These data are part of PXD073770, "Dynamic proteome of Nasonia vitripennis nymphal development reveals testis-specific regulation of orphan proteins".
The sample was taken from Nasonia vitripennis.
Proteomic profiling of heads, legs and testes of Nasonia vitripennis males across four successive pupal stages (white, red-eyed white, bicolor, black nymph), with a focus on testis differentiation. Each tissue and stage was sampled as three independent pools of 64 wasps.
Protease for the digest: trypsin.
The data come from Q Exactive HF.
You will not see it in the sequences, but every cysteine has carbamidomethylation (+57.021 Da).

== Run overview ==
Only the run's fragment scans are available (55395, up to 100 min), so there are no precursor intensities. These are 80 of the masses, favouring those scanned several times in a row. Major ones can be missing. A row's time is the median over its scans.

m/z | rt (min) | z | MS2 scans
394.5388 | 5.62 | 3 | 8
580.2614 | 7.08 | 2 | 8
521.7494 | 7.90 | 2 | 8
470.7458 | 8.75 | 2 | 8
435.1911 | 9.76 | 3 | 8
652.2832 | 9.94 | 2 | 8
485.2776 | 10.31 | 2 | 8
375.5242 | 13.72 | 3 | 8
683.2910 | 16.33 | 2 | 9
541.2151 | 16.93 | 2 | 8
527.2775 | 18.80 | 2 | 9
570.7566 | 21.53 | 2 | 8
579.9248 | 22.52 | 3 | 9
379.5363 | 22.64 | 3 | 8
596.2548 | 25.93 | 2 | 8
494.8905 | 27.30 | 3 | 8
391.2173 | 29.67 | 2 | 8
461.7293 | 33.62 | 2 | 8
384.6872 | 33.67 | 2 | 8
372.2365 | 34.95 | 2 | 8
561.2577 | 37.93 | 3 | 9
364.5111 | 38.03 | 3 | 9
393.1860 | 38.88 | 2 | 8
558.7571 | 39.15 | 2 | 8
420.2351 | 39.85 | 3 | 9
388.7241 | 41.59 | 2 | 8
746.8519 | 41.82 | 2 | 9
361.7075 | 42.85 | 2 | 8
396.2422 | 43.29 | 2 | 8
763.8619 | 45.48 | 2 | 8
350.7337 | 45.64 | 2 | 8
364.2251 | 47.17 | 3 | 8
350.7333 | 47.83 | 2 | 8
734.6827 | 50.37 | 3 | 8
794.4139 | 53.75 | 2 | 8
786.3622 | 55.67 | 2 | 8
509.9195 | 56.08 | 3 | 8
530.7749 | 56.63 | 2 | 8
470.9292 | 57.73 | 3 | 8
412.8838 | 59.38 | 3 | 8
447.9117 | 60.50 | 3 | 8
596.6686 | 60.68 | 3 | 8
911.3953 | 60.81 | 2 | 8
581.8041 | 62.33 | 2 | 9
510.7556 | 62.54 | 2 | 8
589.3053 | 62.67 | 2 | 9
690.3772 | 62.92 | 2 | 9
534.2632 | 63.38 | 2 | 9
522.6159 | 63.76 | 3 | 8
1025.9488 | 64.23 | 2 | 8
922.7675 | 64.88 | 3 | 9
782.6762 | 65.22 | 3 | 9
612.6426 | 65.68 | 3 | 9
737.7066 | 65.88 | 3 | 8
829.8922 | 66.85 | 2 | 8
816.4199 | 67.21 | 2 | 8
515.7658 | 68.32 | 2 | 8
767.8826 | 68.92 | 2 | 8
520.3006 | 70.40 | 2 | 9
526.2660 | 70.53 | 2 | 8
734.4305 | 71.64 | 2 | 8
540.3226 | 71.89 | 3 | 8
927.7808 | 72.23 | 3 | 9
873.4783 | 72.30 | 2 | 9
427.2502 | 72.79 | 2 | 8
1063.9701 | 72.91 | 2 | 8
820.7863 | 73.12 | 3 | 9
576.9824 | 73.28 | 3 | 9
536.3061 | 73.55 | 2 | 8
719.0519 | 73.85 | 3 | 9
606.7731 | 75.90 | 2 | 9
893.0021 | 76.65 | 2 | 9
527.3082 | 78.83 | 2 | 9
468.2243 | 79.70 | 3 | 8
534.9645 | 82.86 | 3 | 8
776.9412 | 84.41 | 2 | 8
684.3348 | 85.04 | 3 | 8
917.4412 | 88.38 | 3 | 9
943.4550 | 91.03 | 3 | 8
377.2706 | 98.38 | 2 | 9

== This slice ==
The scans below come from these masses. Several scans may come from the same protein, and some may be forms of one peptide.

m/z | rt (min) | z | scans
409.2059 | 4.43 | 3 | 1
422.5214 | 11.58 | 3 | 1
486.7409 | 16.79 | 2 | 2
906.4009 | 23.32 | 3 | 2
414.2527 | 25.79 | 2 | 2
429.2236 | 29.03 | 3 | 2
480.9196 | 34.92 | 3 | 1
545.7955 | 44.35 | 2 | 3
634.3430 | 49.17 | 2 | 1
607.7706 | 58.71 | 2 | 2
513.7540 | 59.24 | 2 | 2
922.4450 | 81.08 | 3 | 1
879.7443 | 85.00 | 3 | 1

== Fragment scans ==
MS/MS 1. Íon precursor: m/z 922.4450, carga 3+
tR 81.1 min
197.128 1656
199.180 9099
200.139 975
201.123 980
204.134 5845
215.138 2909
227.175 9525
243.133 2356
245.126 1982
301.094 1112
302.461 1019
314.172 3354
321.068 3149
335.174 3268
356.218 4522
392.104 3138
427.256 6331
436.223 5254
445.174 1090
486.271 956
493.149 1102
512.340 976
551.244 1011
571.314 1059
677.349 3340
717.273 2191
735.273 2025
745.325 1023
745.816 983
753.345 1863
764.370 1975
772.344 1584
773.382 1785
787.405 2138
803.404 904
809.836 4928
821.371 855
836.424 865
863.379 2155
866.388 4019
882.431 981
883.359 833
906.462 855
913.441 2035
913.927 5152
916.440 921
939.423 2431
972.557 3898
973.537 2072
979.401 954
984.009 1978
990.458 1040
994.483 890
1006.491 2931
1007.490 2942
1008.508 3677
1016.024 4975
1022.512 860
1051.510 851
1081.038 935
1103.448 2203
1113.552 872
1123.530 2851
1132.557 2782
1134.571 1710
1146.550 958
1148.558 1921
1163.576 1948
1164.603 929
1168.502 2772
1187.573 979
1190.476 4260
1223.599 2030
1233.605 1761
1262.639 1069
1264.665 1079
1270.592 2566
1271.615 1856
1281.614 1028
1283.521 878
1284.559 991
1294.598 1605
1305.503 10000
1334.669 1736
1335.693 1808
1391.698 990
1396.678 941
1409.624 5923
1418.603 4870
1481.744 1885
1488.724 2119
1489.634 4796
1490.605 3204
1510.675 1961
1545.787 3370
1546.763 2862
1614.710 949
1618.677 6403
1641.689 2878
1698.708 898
Shortlist:
  CCATLEPFLQGPENNEALM[Oxidation]WLKK | probable, 90%
Source protein: Xaa-Pro aminopeptidase ApepP (100115136, A0A7M7G1Z4)
Fragment matches:
321.068  b2
392.104  b3
493.149  b4
717.273  b6-H2O
735.273  b6
764.370  y13-H2O++
773.382  y13++
916.440  parent-H2O+++
979.401  b8
1007.490  y17-NH3++
1016.024  y17++
1262.639  y10
1391.698  y11
1488.724  y12
1545.787  y13

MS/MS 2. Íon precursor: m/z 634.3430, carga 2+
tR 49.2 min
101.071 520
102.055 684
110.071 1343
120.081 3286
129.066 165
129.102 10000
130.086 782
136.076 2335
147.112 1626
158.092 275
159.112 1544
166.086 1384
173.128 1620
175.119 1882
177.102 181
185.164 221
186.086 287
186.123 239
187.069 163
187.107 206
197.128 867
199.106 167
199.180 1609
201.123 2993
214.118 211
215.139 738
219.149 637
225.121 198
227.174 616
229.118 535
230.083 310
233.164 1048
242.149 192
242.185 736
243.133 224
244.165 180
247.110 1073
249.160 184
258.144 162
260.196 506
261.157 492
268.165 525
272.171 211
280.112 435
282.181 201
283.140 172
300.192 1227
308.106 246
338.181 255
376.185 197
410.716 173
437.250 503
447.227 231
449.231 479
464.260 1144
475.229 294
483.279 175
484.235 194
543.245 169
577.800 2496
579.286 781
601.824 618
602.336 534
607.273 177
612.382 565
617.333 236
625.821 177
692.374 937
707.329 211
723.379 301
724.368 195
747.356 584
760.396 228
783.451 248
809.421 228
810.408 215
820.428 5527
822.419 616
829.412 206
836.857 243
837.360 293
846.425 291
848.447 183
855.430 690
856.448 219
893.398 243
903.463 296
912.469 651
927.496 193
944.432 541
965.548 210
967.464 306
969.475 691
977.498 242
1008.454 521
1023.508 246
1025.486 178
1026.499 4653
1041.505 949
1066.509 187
Shortlist:
  IKGNYLDAFAR | confident, 99%
Source protein: Xaa-Pro aminopeptidase ApepP (100115136, A0A7M7G1Z4)
Fragment matches:
120.081  imm. F
136.076  imm. Y
158.092  y1-NH3
175.119  y1
242.185  b2
282.181  b3-NH3
464.260  y4
577.800  y10++
579.286  y5
692.374  y6
855.430  y7
969.475  y8
1026.499  y9

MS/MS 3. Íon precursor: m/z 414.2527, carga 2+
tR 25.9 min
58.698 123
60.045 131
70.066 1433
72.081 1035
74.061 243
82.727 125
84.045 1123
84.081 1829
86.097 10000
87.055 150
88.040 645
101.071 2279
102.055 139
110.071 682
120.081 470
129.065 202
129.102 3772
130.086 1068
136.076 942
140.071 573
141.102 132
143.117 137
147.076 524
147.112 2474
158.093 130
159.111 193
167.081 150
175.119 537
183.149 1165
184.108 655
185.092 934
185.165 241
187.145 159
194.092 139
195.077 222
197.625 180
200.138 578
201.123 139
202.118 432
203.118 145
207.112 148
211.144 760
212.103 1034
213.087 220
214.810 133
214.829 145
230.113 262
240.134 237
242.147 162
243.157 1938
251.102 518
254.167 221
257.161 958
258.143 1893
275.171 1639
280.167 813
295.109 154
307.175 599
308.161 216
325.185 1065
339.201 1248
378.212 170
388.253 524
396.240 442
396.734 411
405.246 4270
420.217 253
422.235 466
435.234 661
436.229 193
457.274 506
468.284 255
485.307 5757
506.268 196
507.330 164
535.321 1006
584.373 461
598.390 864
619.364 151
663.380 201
Shortlist:
  QTLPIQK | confident, 99%
Source protein: Xaa-Pro aminopeptidase ApepP (100115136, A0A7M7G1Z4)
Fragment matches:
70.066  imm. P
74.061  imm. T
84.045  imm. Q-NH3
84.081  imm. K-NH3
86.097  imm. L/I
101.071  a1
129.102  y1-H2O
130.086  y1-NH3
147.112  y1
183.149  internal LP-CO
202.118  a2
211.144  internal LP
212.103  b2-H2O
213.087  b2-NH3
230.113  b2
242.147  internal IQ
243.157  y4++
257.161  y2-H2O
258.143  y2-NH3
275.171  y2
325.185  b3-H2O
339.201  internal PIQ
388.253  y3
405.246  parent-H2O++
422.235  b4-H2O
468.284  y4-NH3
485.307  y4
535.321  b5-H2O
598.390  y5
663.380  b6-H2O

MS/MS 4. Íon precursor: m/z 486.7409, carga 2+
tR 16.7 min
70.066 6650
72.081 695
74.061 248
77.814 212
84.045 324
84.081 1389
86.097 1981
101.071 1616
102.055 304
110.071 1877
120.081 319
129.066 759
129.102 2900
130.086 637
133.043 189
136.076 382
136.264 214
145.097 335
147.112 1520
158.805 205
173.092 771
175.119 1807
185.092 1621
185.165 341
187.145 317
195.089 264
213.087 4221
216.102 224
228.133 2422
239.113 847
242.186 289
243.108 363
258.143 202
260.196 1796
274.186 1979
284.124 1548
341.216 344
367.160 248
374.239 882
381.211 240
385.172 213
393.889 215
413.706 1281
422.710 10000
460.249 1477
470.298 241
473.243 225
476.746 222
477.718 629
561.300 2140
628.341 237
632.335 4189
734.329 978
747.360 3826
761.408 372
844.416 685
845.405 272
Shortlist:
  GAPDATGEVR | confident, 99%
Source protein: Hyaluronan/mRNA-binding protein domain-containing protein (A0A7M7QJ52)
Fragment matches:
70.066  imm. P
72.081  imm. V
74.061  imm. T
84.045  imm. E-H2O
101.071  a2
102.055  imm. E
129.066  b2
145.097  internal AT-CO
173.092  internal AT
175.119  y1
185.092  internal PD-CO
213.087  internal PD
274.186  y2
284.124  internal APD
385.172  internal PDAT
413.706  y8-H2O++
422.710  y8++
460.249  y4
561.300  y5
632.335  y6
747.360  y7
844.416  y8

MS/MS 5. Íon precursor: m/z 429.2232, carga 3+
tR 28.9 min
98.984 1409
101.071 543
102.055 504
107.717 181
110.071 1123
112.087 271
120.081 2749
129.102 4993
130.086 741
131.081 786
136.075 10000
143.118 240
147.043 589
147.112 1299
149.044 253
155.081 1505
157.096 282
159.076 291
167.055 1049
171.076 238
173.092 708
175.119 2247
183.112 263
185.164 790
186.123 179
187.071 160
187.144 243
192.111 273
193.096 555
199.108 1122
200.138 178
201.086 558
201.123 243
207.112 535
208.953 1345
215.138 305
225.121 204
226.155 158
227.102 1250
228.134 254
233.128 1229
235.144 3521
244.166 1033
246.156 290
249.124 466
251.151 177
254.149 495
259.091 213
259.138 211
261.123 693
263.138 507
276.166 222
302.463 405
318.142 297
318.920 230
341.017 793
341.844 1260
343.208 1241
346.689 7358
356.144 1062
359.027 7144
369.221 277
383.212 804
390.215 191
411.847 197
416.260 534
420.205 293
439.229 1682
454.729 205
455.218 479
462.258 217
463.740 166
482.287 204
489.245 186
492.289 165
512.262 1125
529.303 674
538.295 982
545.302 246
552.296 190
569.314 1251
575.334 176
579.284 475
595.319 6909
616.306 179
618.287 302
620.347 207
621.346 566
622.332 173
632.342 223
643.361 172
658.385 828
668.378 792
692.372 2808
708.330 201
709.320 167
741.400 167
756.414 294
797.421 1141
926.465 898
Shortlist:
  YVPEEVSVHAR | confident, 99%
Source protein: alpha-glucosidase (A0A7M7GDQ7)
Fragment matches:
102.055  imm. E
110.071  imm. H
112.087  imm. R-NH3
136.075  imm. Y
175.119  y1
192.111  y3++
233.128  y4-NH3++
235.144  a2
246.156  y2
263.138  b2
341.844  y9+++
356.144  internal PEE
383.212  y3
390.215  y7-H2O++
454.729  y8-H2O++
455.218  y8-NH3++
463.740  y8++
482.287  y4
512.262  y9++
552.296  y5-NH3
569.314  y5
618.287  b5
668.378  y6
797.421  y7
926.465  y8

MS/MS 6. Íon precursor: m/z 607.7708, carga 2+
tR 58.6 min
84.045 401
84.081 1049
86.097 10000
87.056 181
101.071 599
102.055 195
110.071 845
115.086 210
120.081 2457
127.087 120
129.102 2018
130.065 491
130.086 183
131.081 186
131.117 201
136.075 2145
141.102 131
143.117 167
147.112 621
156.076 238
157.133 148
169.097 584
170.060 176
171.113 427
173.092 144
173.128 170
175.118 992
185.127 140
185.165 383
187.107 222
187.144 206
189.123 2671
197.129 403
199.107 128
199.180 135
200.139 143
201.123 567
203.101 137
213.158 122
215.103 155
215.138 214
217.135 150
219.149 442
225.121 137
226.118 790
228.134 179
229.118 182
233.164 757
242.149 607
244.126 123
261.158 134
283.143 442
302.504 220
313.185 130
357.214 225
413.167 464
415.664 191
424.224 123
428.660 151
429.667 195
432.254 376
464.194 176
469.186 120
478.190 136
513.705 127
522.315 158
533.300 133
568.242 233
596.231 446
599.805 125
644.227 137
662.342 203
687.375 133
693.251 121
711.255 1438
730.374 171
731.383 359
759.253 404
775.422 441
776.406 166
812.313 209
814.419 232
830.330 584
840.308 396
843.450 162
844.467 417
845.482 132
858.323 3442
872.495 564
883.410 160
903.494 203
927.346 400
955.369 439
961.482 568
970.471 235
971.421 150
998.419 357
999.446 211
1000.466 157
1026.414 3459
Shortlist:
  VDDEHDFPALG | confident, 99%
Source protein: Hyaluronan/mRNA-binding protein domain-containing protein (A0A7M7QJ52)
Fragment matches:
84.045  imm. E-H2O
86.097  imm. L/I
102.055  imm. E
110.071  imm. H
120.081  imm. F
141.102  internal PA-CO
157.133  internal AL-CO
169.097  internal PA
171.113  y2-H2O
185.127  internal AL
187.107  a2
189.123  y2
215.103  b2
242.149  y3-H2O
357.214  y4
429.667  b7++
469.186  b8-H2O++
478.190  b8++
513.705  b9++
596.231  b5
693.251  b6-H2O
711.255  b6
830.330  a7
840.308  b7-H2O
858.323  b7
955.369  b8
998.419  a9
1026.414  b9

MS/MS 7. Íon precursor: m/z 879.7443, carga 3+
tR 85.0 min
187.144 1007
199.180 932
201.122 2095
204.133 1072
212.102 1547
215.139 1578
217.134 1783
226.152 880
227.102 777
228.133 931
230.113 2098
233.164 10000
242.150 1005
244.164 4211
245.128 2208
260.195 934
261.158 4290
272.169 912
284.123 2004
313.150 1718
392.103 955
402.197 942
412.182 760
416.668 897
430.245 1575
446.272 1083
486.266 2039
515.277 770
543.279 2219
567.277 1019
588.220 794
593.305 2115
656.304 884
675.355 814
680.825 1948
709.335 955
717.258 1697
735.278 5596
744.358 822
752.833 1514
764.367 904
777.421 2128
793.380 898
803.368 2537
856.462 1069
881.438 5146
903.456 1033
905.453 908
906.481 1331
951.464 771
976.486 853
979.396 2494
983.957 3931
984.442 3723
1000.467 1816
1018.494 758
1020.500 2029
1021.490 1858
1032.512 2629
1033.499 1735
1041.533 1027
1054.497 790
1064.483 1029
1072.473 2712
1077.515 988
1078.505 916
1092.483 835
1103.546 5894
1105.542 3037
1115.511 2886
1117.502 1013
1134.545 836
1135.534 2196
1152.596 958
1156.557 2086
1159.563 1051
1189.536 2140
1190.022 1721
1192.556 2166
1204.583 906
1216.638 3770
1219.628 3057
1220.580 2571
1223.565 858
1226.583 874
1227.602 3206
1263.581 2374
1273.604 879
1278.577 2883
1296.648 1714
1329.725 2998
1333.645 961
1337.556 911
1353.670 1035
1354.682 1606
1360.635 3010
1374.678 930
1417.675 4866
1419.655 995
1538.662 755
Relative to scan 1, this peptide measures about 128.10 Da lighter. Recurring here: scan 1's b3, b6 and b8. Shifted by that mass, divided by the ion's charge: that scan's y10 to 1134.545 (y9 here), y11 to 1263.581 (y10 here), y12 to 1360.635 (y11 here), y13 to 1417.675 (y12 here), y13++ to 709.335 (y12++ here).
Shortlist:
  CCATLEPFLQGPENNEALM[Oxidation]WLK | confident, 99%
Source protein: Xaa-Pro aminopeptidase ApepP (100115136, A0A7M7G1Z4)
Fragment matches:
260.195  y2
284.123  internal GPE
392.103  b3
412.182  internal QGPE
446.272  y3
486.266  internal PFLQ
588.220  b5-H2O
593.305  y4
680.825  y11++
709.335  y12++
717.258  b6-H2O
735.278  b6
764.367  y13-H2O++
777.421  y6
903.456  y15++
906.481  y7
979.396  b8
1020.500  y8
1064.483  a9
1092.483  b9
1134.545  y9
1263.581  y10
1296.648  y11-CH4SO
1353.670  y12-CH4SO
1354.682  y12-CH4SO isotope
1360.635  y11
1417.675  y12

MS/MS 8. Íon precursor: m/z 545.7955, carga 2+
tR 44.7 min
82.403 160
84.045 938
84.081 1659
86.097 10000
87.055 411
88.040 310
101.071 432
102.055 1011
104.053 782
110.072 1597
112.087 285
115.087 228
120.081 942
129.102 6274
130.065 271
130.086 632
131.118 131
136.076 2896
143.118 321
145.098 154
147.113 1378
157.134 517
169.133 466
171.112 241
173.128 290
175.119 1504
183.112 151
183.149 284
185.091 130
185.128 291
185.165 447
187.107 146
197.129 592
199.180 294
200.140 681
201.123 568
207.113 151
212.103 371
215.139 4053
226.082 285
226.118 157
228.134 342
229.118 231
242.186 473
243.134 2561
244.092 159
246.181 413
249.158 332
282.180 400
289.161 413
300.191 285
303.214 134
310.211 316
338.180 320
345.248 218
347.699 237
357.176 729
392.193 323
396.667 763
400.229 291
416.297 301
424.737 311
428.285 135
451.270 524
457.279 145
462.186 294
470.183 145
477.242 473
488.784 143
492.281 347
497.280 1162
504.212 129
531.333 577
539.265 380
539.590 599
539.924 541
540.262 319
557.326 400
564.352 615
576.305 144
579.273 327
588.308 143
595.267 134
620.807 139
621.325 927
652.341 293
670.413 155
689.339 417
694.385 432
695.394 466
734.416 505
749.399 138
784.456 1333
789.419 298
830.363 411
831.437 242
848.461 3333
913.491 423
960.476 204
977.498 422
Shortlist:
  LENIEM[Oxidation]VVK | confident, 99%
Source protein: Xaa-Pro aminopeptidase ApepP (100115136, A0A7M7G1Z4)
Fragment matches:
84.045  imm. E-H2O
84.081  imm. K-NH3
86.097  imm. L/I
87.055  imm. N
102.055  imm. E
104.053  imm. M
129.102  y1-H2O
130.086  y1-NH3
147.113  y1
215.139  a2
243.134  b2
246.181  y2
345.248  y3
357.176  b3
428.285  y4-CH4SO
492.281  y4
504.212  internal NIEM[Oxidation]
557.326  y5-CH4SO
621.325  y5
670.413  y6-CH4SO
734.416  y6
784.456  y7-CH4SO
831.437  y7-NH3
848.461  y7
913.491  y8-CH4SO
960.476  y8-NH3
977.498  y8

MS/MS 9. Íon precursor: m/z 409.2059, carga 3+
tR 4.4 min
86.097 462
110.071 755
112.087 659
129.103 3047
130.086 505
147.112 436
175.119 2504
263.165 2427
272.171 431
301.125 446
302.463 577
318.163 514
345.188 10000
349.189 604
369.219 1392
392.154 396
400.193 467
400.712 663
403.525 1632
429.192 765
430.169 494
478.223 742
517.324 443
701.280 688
Shortlist:
  NREEGDRPPR | confident, 99%
Source protein: Hyaluronan/mRNA-binding protein domain-containing protein (A0A7M7QJ52)
Fragment matches:
112.087  imm. R-NH3
175.119  y1
263.165  y4++
272.171  y2
349.189  y6++
369.219  y3
400.193  b3
403.525  parent-NH3+++
429.192  b7++
701.280  b6

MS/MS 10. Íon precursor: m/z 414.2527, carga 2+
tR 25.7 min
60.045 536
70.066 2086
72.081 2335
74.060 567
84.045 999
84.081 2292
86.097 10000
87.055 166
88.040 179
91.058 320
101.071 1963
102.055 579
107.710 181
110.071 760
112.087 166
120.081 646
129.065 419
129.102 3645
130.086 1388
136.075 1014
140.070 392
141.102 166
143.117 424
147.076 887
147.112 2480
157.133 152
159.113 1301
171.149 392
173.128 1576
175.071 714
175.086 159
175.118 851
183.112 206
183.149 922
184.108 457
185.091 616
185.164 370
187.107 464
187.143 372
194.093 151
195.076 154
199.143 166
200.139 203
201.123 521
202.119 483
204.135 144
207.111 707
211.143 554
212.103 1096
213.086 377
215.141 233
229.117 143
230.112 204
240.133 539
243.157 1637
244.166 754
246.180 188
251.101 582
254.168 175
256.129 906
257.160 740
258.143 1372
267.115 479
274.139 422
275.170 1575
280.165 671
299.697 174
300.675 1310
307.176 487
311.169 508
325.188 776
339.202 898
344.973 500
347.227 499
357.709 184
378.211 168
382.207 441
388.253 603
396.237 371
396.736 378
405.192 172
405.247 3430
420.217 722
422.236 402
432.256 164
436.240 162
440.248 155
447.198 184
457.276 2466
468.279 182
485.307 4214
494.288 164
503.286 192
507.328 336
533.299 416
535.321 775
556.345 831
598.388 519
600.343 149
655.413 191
Same precursor as scan 3 and at about the same time. Recurring here: that scan's b2, y1, y2, y3, y4, y4++ and y5.
Shortlist:
  QTLPIQK | confident, 99%
Source protein: Xaa-Pro aminopeptidase ApepP (100115136, A0A7M7G1Z4)
Fragment matches:
70.066  imm. P
74.060  imm. T
84.045  imm. Q-NH3
84.081  imm. K-NH3
86.097  imm. L/I
101.071  a1
129.102  y1-H2O
130.086  y1-NH3
147.112  y1
183.149  internal LP-CO
202.119  a2
211.143  internal LP
212.103  b2-H2O
213.086  b2-NH3
230.112  b2
243.157  y4++
257.160  y2-H2O
258.143  y2-NH3
275.170  y2
299.697  y5++
325.188  b3-H2O
339.202  internal PIQ
388.253  y3
405.247  parent-H2O++
422.236  b4-H2O
440.248  b4
468.279  y4-NH3
485.307  y4
535.321  b5-H2O
598.388  y5

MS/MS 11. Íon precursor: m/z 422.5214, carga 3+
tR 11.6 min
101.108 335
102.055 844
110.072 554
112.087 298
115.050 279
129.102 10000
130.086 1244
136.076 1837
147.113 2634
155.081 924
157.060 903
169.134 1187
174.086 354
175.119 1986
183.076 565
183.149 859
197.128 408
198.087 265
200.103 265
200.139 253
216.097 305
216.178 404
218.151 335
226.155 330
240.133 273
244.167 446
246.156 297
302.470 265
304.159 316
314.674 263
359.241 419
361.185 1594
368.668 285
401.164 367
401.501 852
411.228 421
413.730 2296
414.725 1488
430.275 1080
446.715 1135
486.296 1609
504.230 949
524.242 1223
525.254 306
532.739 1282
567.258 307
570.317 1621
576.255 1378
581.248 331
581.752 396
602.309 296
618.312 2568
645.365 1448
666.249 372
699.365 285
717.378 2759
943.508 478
Shortlist:
  NSGDRPDYGER | confident, 99%
Source protein: Hyaluronan/mRNA-binding protein domain-containing protein (A0A7M7QJ52)
Fragment matches:
102.055  imm. E
112.087  imm. R-NH3
136.076  imm. Y
174.086  a2
175.119  y1
304.159  y2
361.185  y3
368.668  y6++
446.715  y7++
504.230  y8++
524.242  y4
532.739  y9++
567.258  y10-H2O++
576.255  y10++

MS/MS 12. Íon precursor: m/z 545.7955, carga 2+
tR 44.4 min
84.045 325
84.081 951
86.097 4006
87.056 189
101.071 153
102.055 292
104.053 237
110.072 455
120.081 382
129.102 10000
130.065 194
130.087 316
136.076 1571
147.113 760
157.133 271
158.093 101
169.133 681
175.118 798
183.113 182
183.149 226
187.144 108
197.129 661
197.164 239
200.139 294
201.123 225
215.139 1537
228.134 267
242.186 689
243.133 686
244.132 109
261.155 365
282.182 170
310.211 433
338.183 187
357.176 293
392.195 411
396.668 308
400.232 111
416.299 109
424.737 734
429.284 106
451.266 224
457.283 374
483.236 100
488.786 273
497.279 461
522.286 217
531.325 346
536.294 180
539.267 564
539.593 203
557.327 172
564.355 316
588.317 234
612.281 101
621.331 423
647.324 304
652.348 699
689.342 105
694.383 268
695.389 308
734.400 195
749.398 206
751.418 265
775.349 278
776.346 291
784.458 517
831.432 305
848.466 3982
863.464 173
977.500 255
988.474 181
The same precursor as scan 8 and at about the same time. The peaks in common include that scan's b2, b3, y1, y5, y6, y7 and y8.
Shortlist:
  LENIEM[Oxidation]VVK | confident, 99%
Source protein: Xaa-Pro aminopeptidase ApepP (100115136, A0A7M7G1Z4)
Fragment matches:
84.045  imm. E-H2O
84.081  imm. K-NH3
86.097  imm. L/I
87.056  imm. N
102.055  imm. E
104.053  imm. M
129.102  y1-H2O
130.087  y1-NH3
147.113  y1
215.139  a2
243.133  b2
357.176  b3
424.737  y7++
557.327  y5-CH4SO
621.331  y5
734.400  y6
784.458  y7-CH4SO
831.432  y7-NH3
848.466  y7
977.500  y8

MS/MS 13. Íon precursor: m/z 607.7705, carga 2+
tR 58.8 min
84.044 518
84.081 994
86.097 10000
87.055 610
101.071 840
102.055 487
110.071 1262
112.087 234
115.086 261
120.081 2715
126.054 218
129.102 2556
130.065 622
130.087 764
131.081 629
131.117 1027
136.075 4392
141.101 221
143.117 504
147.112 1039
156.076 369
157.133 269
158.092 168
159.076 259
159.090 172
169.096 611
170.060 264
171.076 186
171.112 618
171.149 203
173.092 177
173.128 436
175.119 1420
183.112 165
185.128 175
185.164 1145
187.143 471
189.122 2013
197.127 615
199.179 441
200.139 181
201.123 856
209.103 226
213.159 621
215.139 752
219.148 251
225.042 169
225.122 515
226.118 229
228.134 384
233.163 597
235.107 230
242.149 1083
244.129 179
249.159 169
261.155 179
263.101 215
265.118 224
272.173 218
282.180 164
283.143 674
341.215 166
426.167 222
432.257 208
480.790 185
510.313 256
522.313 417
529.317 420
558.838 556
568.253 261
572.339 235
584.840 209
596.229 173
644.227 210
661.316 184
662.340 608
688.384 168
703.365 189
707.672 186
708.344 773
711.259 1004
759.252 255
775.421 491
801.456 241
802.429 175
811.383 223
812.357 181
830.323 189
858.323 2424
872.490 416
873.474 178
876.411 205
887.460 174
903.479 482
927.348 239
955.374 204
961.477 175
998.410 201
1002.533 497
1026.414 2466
Same precursor as scan 6 and at about the same time. Recurring here: that scan's b5, b6, b7, b8, b9 and y2.
Shortlist:
  VDDEHDFPALG | confident, 99%
Source protein: Hyaluronan/mRNA-binding protein domain-containing protein (A0A7M7QJ52)
Fragment matches:
84.044  imm. E-H2O
86.097  imm. L/I
102.055  imm. E
110.071  imm. H
120.081  imm. F
171.112  y2-H2O
189.122  y2
242.149  y3-H2O
282.180  internal PAL
596.229  b5
711.259  b6
830.323  a7
858.323  b7
955.374  b8
1026.414  b9

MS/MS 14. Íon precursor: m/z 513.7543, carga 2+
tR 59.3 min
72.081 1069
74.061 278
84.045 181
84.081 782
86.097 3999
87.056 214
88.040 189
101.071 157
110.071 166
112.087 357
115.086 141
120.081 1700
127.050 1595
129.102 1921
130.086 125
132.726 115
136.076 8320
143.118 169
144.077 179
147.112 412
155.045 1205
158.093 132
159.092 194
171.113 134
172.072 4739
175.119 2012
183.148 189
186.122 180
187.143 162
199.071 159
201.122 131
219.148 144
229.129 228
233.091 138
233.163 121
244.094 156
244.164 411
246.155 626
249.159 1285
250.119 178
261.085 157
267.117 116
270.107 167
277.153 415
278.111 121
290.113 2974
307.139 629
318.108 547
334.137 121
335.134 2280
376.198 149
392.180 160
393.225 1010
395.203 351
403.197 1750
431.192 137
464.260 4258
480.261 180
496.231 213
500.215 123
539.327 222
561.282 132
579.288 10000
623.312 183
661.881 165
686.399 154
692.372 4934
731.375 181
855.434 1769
Relative to scan 2, the neutral mass is about 241.18 Da lighter. Recurring here: that scan's y1, y4, y5, y6 and y7.
Shortlist:
  GNYLDAFAR | confident, 99%
Source protein: Xaa-Pro aminopeptidase ApepP (100115136, A0A7M7G1Z4)
Fragment matches:
86.097  imm. L/I
87.056  imm. N
88.040  imm. D
112.087  imm. R-NH3
120.081  imm. F
136.076  imm. Y
144.077  a2
155.045  b2-NH3
158.093  y1-NH3
172.072  b2
175.119  y1
229.129  y2-NH3
246.155  y2
249.159  internal YL-CO
250.119  internal NY-CO
277.153  internal YL
278.111  internal NY
307.139  a3
318.108  b3-NH3
334.137  internal DAF
335.134  b3
376.198  y3-NH3
392.180  internal YLD
393.225  y3
431.192  b4-NH3
464.260  y4
561.282  y5-H2O
579.288  y5
692.372  y6
855.434  y7

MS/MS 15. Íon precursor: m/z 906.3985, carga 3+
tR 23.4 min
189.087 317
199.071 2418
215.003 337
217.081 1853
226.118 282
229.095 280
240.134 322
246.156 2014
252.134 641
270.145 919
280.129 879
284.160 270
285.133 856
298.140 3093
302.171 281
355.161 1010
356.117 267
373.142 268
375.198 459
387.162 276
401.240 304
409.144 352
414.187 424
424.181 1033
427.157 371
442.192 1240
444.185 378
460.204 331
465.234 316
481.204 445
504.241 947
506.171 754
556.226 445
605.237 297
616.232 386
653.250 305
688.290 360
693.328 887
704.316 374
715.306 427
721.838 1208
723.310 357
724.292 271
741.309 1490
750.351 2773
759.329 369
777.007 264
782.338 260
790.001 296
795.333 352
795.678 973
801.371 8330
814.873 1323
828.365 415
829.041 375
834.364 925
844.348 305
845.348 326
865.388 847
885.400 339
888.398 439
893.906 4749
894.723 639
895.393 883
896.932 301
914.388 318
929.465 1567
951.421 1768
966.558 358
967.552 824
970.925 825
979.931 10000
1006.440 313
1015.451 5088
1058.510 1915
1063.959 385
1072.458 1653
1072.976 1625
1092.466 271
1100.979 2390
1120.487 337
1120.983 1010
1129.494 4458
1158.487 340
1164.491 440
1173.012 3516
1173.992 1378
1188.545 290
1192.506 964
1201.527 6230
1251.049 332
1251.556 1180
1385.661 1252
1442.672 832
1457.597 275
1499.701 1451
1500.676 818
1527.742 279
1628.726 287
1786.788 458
Shortlist:
  ESVGSGGNAGDGTEGGPTEEKPAEEEAR | confident, 99%
Source protein: Hyaluronan/mRNA-binding protein domain-containing protein (A0A7M7QJ52)
Fragment matches:
189.087  a2
199.071  b2-H2O
217.081  b2
229.095  internal GGN
246.156  y2
298.140  b3-H2O
355.161  b4-H2O
375.198  y3
442.192  b5-H2O
460.204  b5
465.234  y8++
504.241  y4
556.226  b7-H2O
688.290  b8
693.328  y12++
704.316  y6
721.838  y13++
741.309  b9-H2O
750.351  y14++
759.329  b9
801.371  y7
814.873  y15++
865.388  y16++
885.400  y17-NH3++
893.906  y17++
929.465  y8
951.421  y18++
970.925  y19-H2O++
979.931  y19++
1006.440  y20-H2O++
1015.451  y20++
1058.510  y9
1063.959  y21-NH3++
1072.458  y21++
1092.466  y22-NH3++
1100.979  y22++
1120.487  y23-H2O++
1120.983  y23-NH3++
1129.494  y23++
1164.491  y24-NH3++
1173.012  y24++
1192.506  y25-H2O++
1201.527  y25++
1251.049  y26++
1385.661  y12
1442.672  y13
1499.701  y14
1628.726  y15
1786.788  y17

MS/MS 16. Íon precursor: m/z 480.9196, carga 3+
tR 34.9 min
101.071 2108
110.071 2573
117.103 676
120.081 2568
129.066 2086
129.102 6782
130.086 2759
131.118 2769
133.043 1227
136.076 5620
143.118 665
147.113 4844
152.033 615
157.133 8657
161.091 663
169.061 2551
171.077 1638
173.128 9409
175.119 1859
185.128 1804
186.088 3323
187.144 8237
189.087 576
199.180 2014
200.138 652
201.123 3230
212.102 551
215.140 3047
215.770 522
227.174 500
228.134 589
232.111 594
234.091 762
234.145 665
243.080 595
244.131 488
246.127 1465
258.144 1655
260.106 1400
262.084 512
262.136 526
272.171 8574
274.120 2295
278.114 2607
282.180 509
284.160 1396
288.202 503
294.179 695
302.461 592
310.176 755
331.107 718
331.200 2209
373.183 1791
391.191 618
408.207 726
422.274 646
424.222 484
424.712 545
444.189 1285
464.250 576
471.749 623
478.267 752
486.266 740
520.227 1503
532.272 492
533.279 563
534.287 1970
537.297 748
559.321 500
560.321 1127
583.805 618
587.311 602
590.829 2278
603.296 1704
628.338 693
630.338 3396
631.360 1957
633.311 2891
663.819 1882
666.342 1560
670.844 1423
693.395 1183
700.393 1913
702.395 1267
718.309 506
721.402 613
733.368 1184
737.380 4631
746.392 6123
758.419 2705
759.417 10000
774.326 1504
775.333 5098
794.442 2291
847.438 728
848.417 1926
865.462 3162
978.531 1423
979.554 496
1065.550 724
Shortlist:
  GQYNLATSKFPSK | confident, 99%
Source protein: Xaa-Pro aminopeptidase ApepP (100115136, A0A7M7G1Z4)
Fragment matches:
101.071  imm. Q
120.081  imm. F
129.102  y1-H2O
130.086  y1-NH3
136.076  imm. Y
147.113  y1
169.061  b2-NH3
186.088  b2
234.145  y2
331.200  y3
478.267  y4
628.338  y11++
693.395  y6
794.442  y7
Probably mixed in: ICTSLQAEDKFK/3 at m/z 480.58, with b2 274.120, y2 294.179, y3 422.274, y5 666.342, y6 737.380, y8 978.531

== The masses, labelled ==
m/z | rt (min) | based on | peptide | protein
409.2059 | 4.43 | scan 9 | NREEGDRPPR | Hyaluronan/mRNA-binding protein domain-containing protein (A0A7M7QJ52)
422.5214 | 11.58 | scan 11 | NSGDRPDYGER | Hyaluronan/mRNA-binding protein domain-containing protein (A0A7M7QJ52)
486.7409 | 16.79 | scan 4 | GAPDATGEVR | Hyaluronan/mRNA-binding protein domain-containing protein (A0A7M7QJ52)
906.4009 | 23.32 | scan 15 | ESVGSGGNAGDGTEGGPTEEKPAEEEAR | Hyaluronan/mRNA-binding protein domain-containing protein (A0A7M7QJ52)
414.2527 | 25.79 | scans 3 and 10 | QTLPIQK | Xaa-Pro aminopeptidase ApepP (A0A7M7G1Z4)
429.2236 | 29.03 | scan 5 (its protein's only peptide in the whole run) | YVPEEVSVHAR | alpha-glucosidase (A0A7M7GDQ7) (rests on one peptide)
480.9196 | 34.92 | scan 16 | GQYNLATSKFPSK | Xaa-Pro aminopeptidase ApepP (A0A7M7G1Z4)
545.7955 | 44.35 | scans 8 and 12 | LENIEM[Oxidation]VVK | Xaa-Pro aminopeptidase ApepP (A0A7M7G1Z4)
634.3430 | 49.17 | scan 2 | IKGNYLDAFAR | Xaa-Pro aminopeptidase ApepP (A0A7M7G1Z4)
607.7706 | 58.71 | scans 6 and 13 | VDDEHDFPALG | Hyaluronan/mRNA-binding protein domain-containing protein (A0A7M7QJ52)
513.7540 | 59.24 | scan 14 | GNYLDAFAR | Xaa-Pro aminopeptidase ApepP (A0A7M7G1Z4)
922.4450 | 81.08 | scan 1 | CCATLEPFLQGPENNEALM[Oxidation]WLKK | Xaa-Pro aminopeptidase ApepP (A0A7M7G1Z4)
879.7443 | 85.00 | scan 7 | CCATLEPFLQGPENNEALM[Oxidation]WLK | Xaa-Pro aminopeptidase ApepP (A0A7M7G1Z4)

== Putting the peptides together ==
- Scans 1, 2, 3, 7, 8, 10, 12, 14 and 16: 7 peptides of Xaa-Pro aminopeptidase ApepP (100115136, A0A7M7G1Z4). These scans cover residues 445-468, 532-540 and 588-617 of its 617 residues.
- Scans 4, 6, 9, 11, 13 and 15: 5 peptides of Hyaluronan/mRNA-binding protein domain-containing protein (A0A7M7QJ52). These scans cover residues 124-133, 169-179, 281-308, 425-434 and 452-462 of its 462 residues.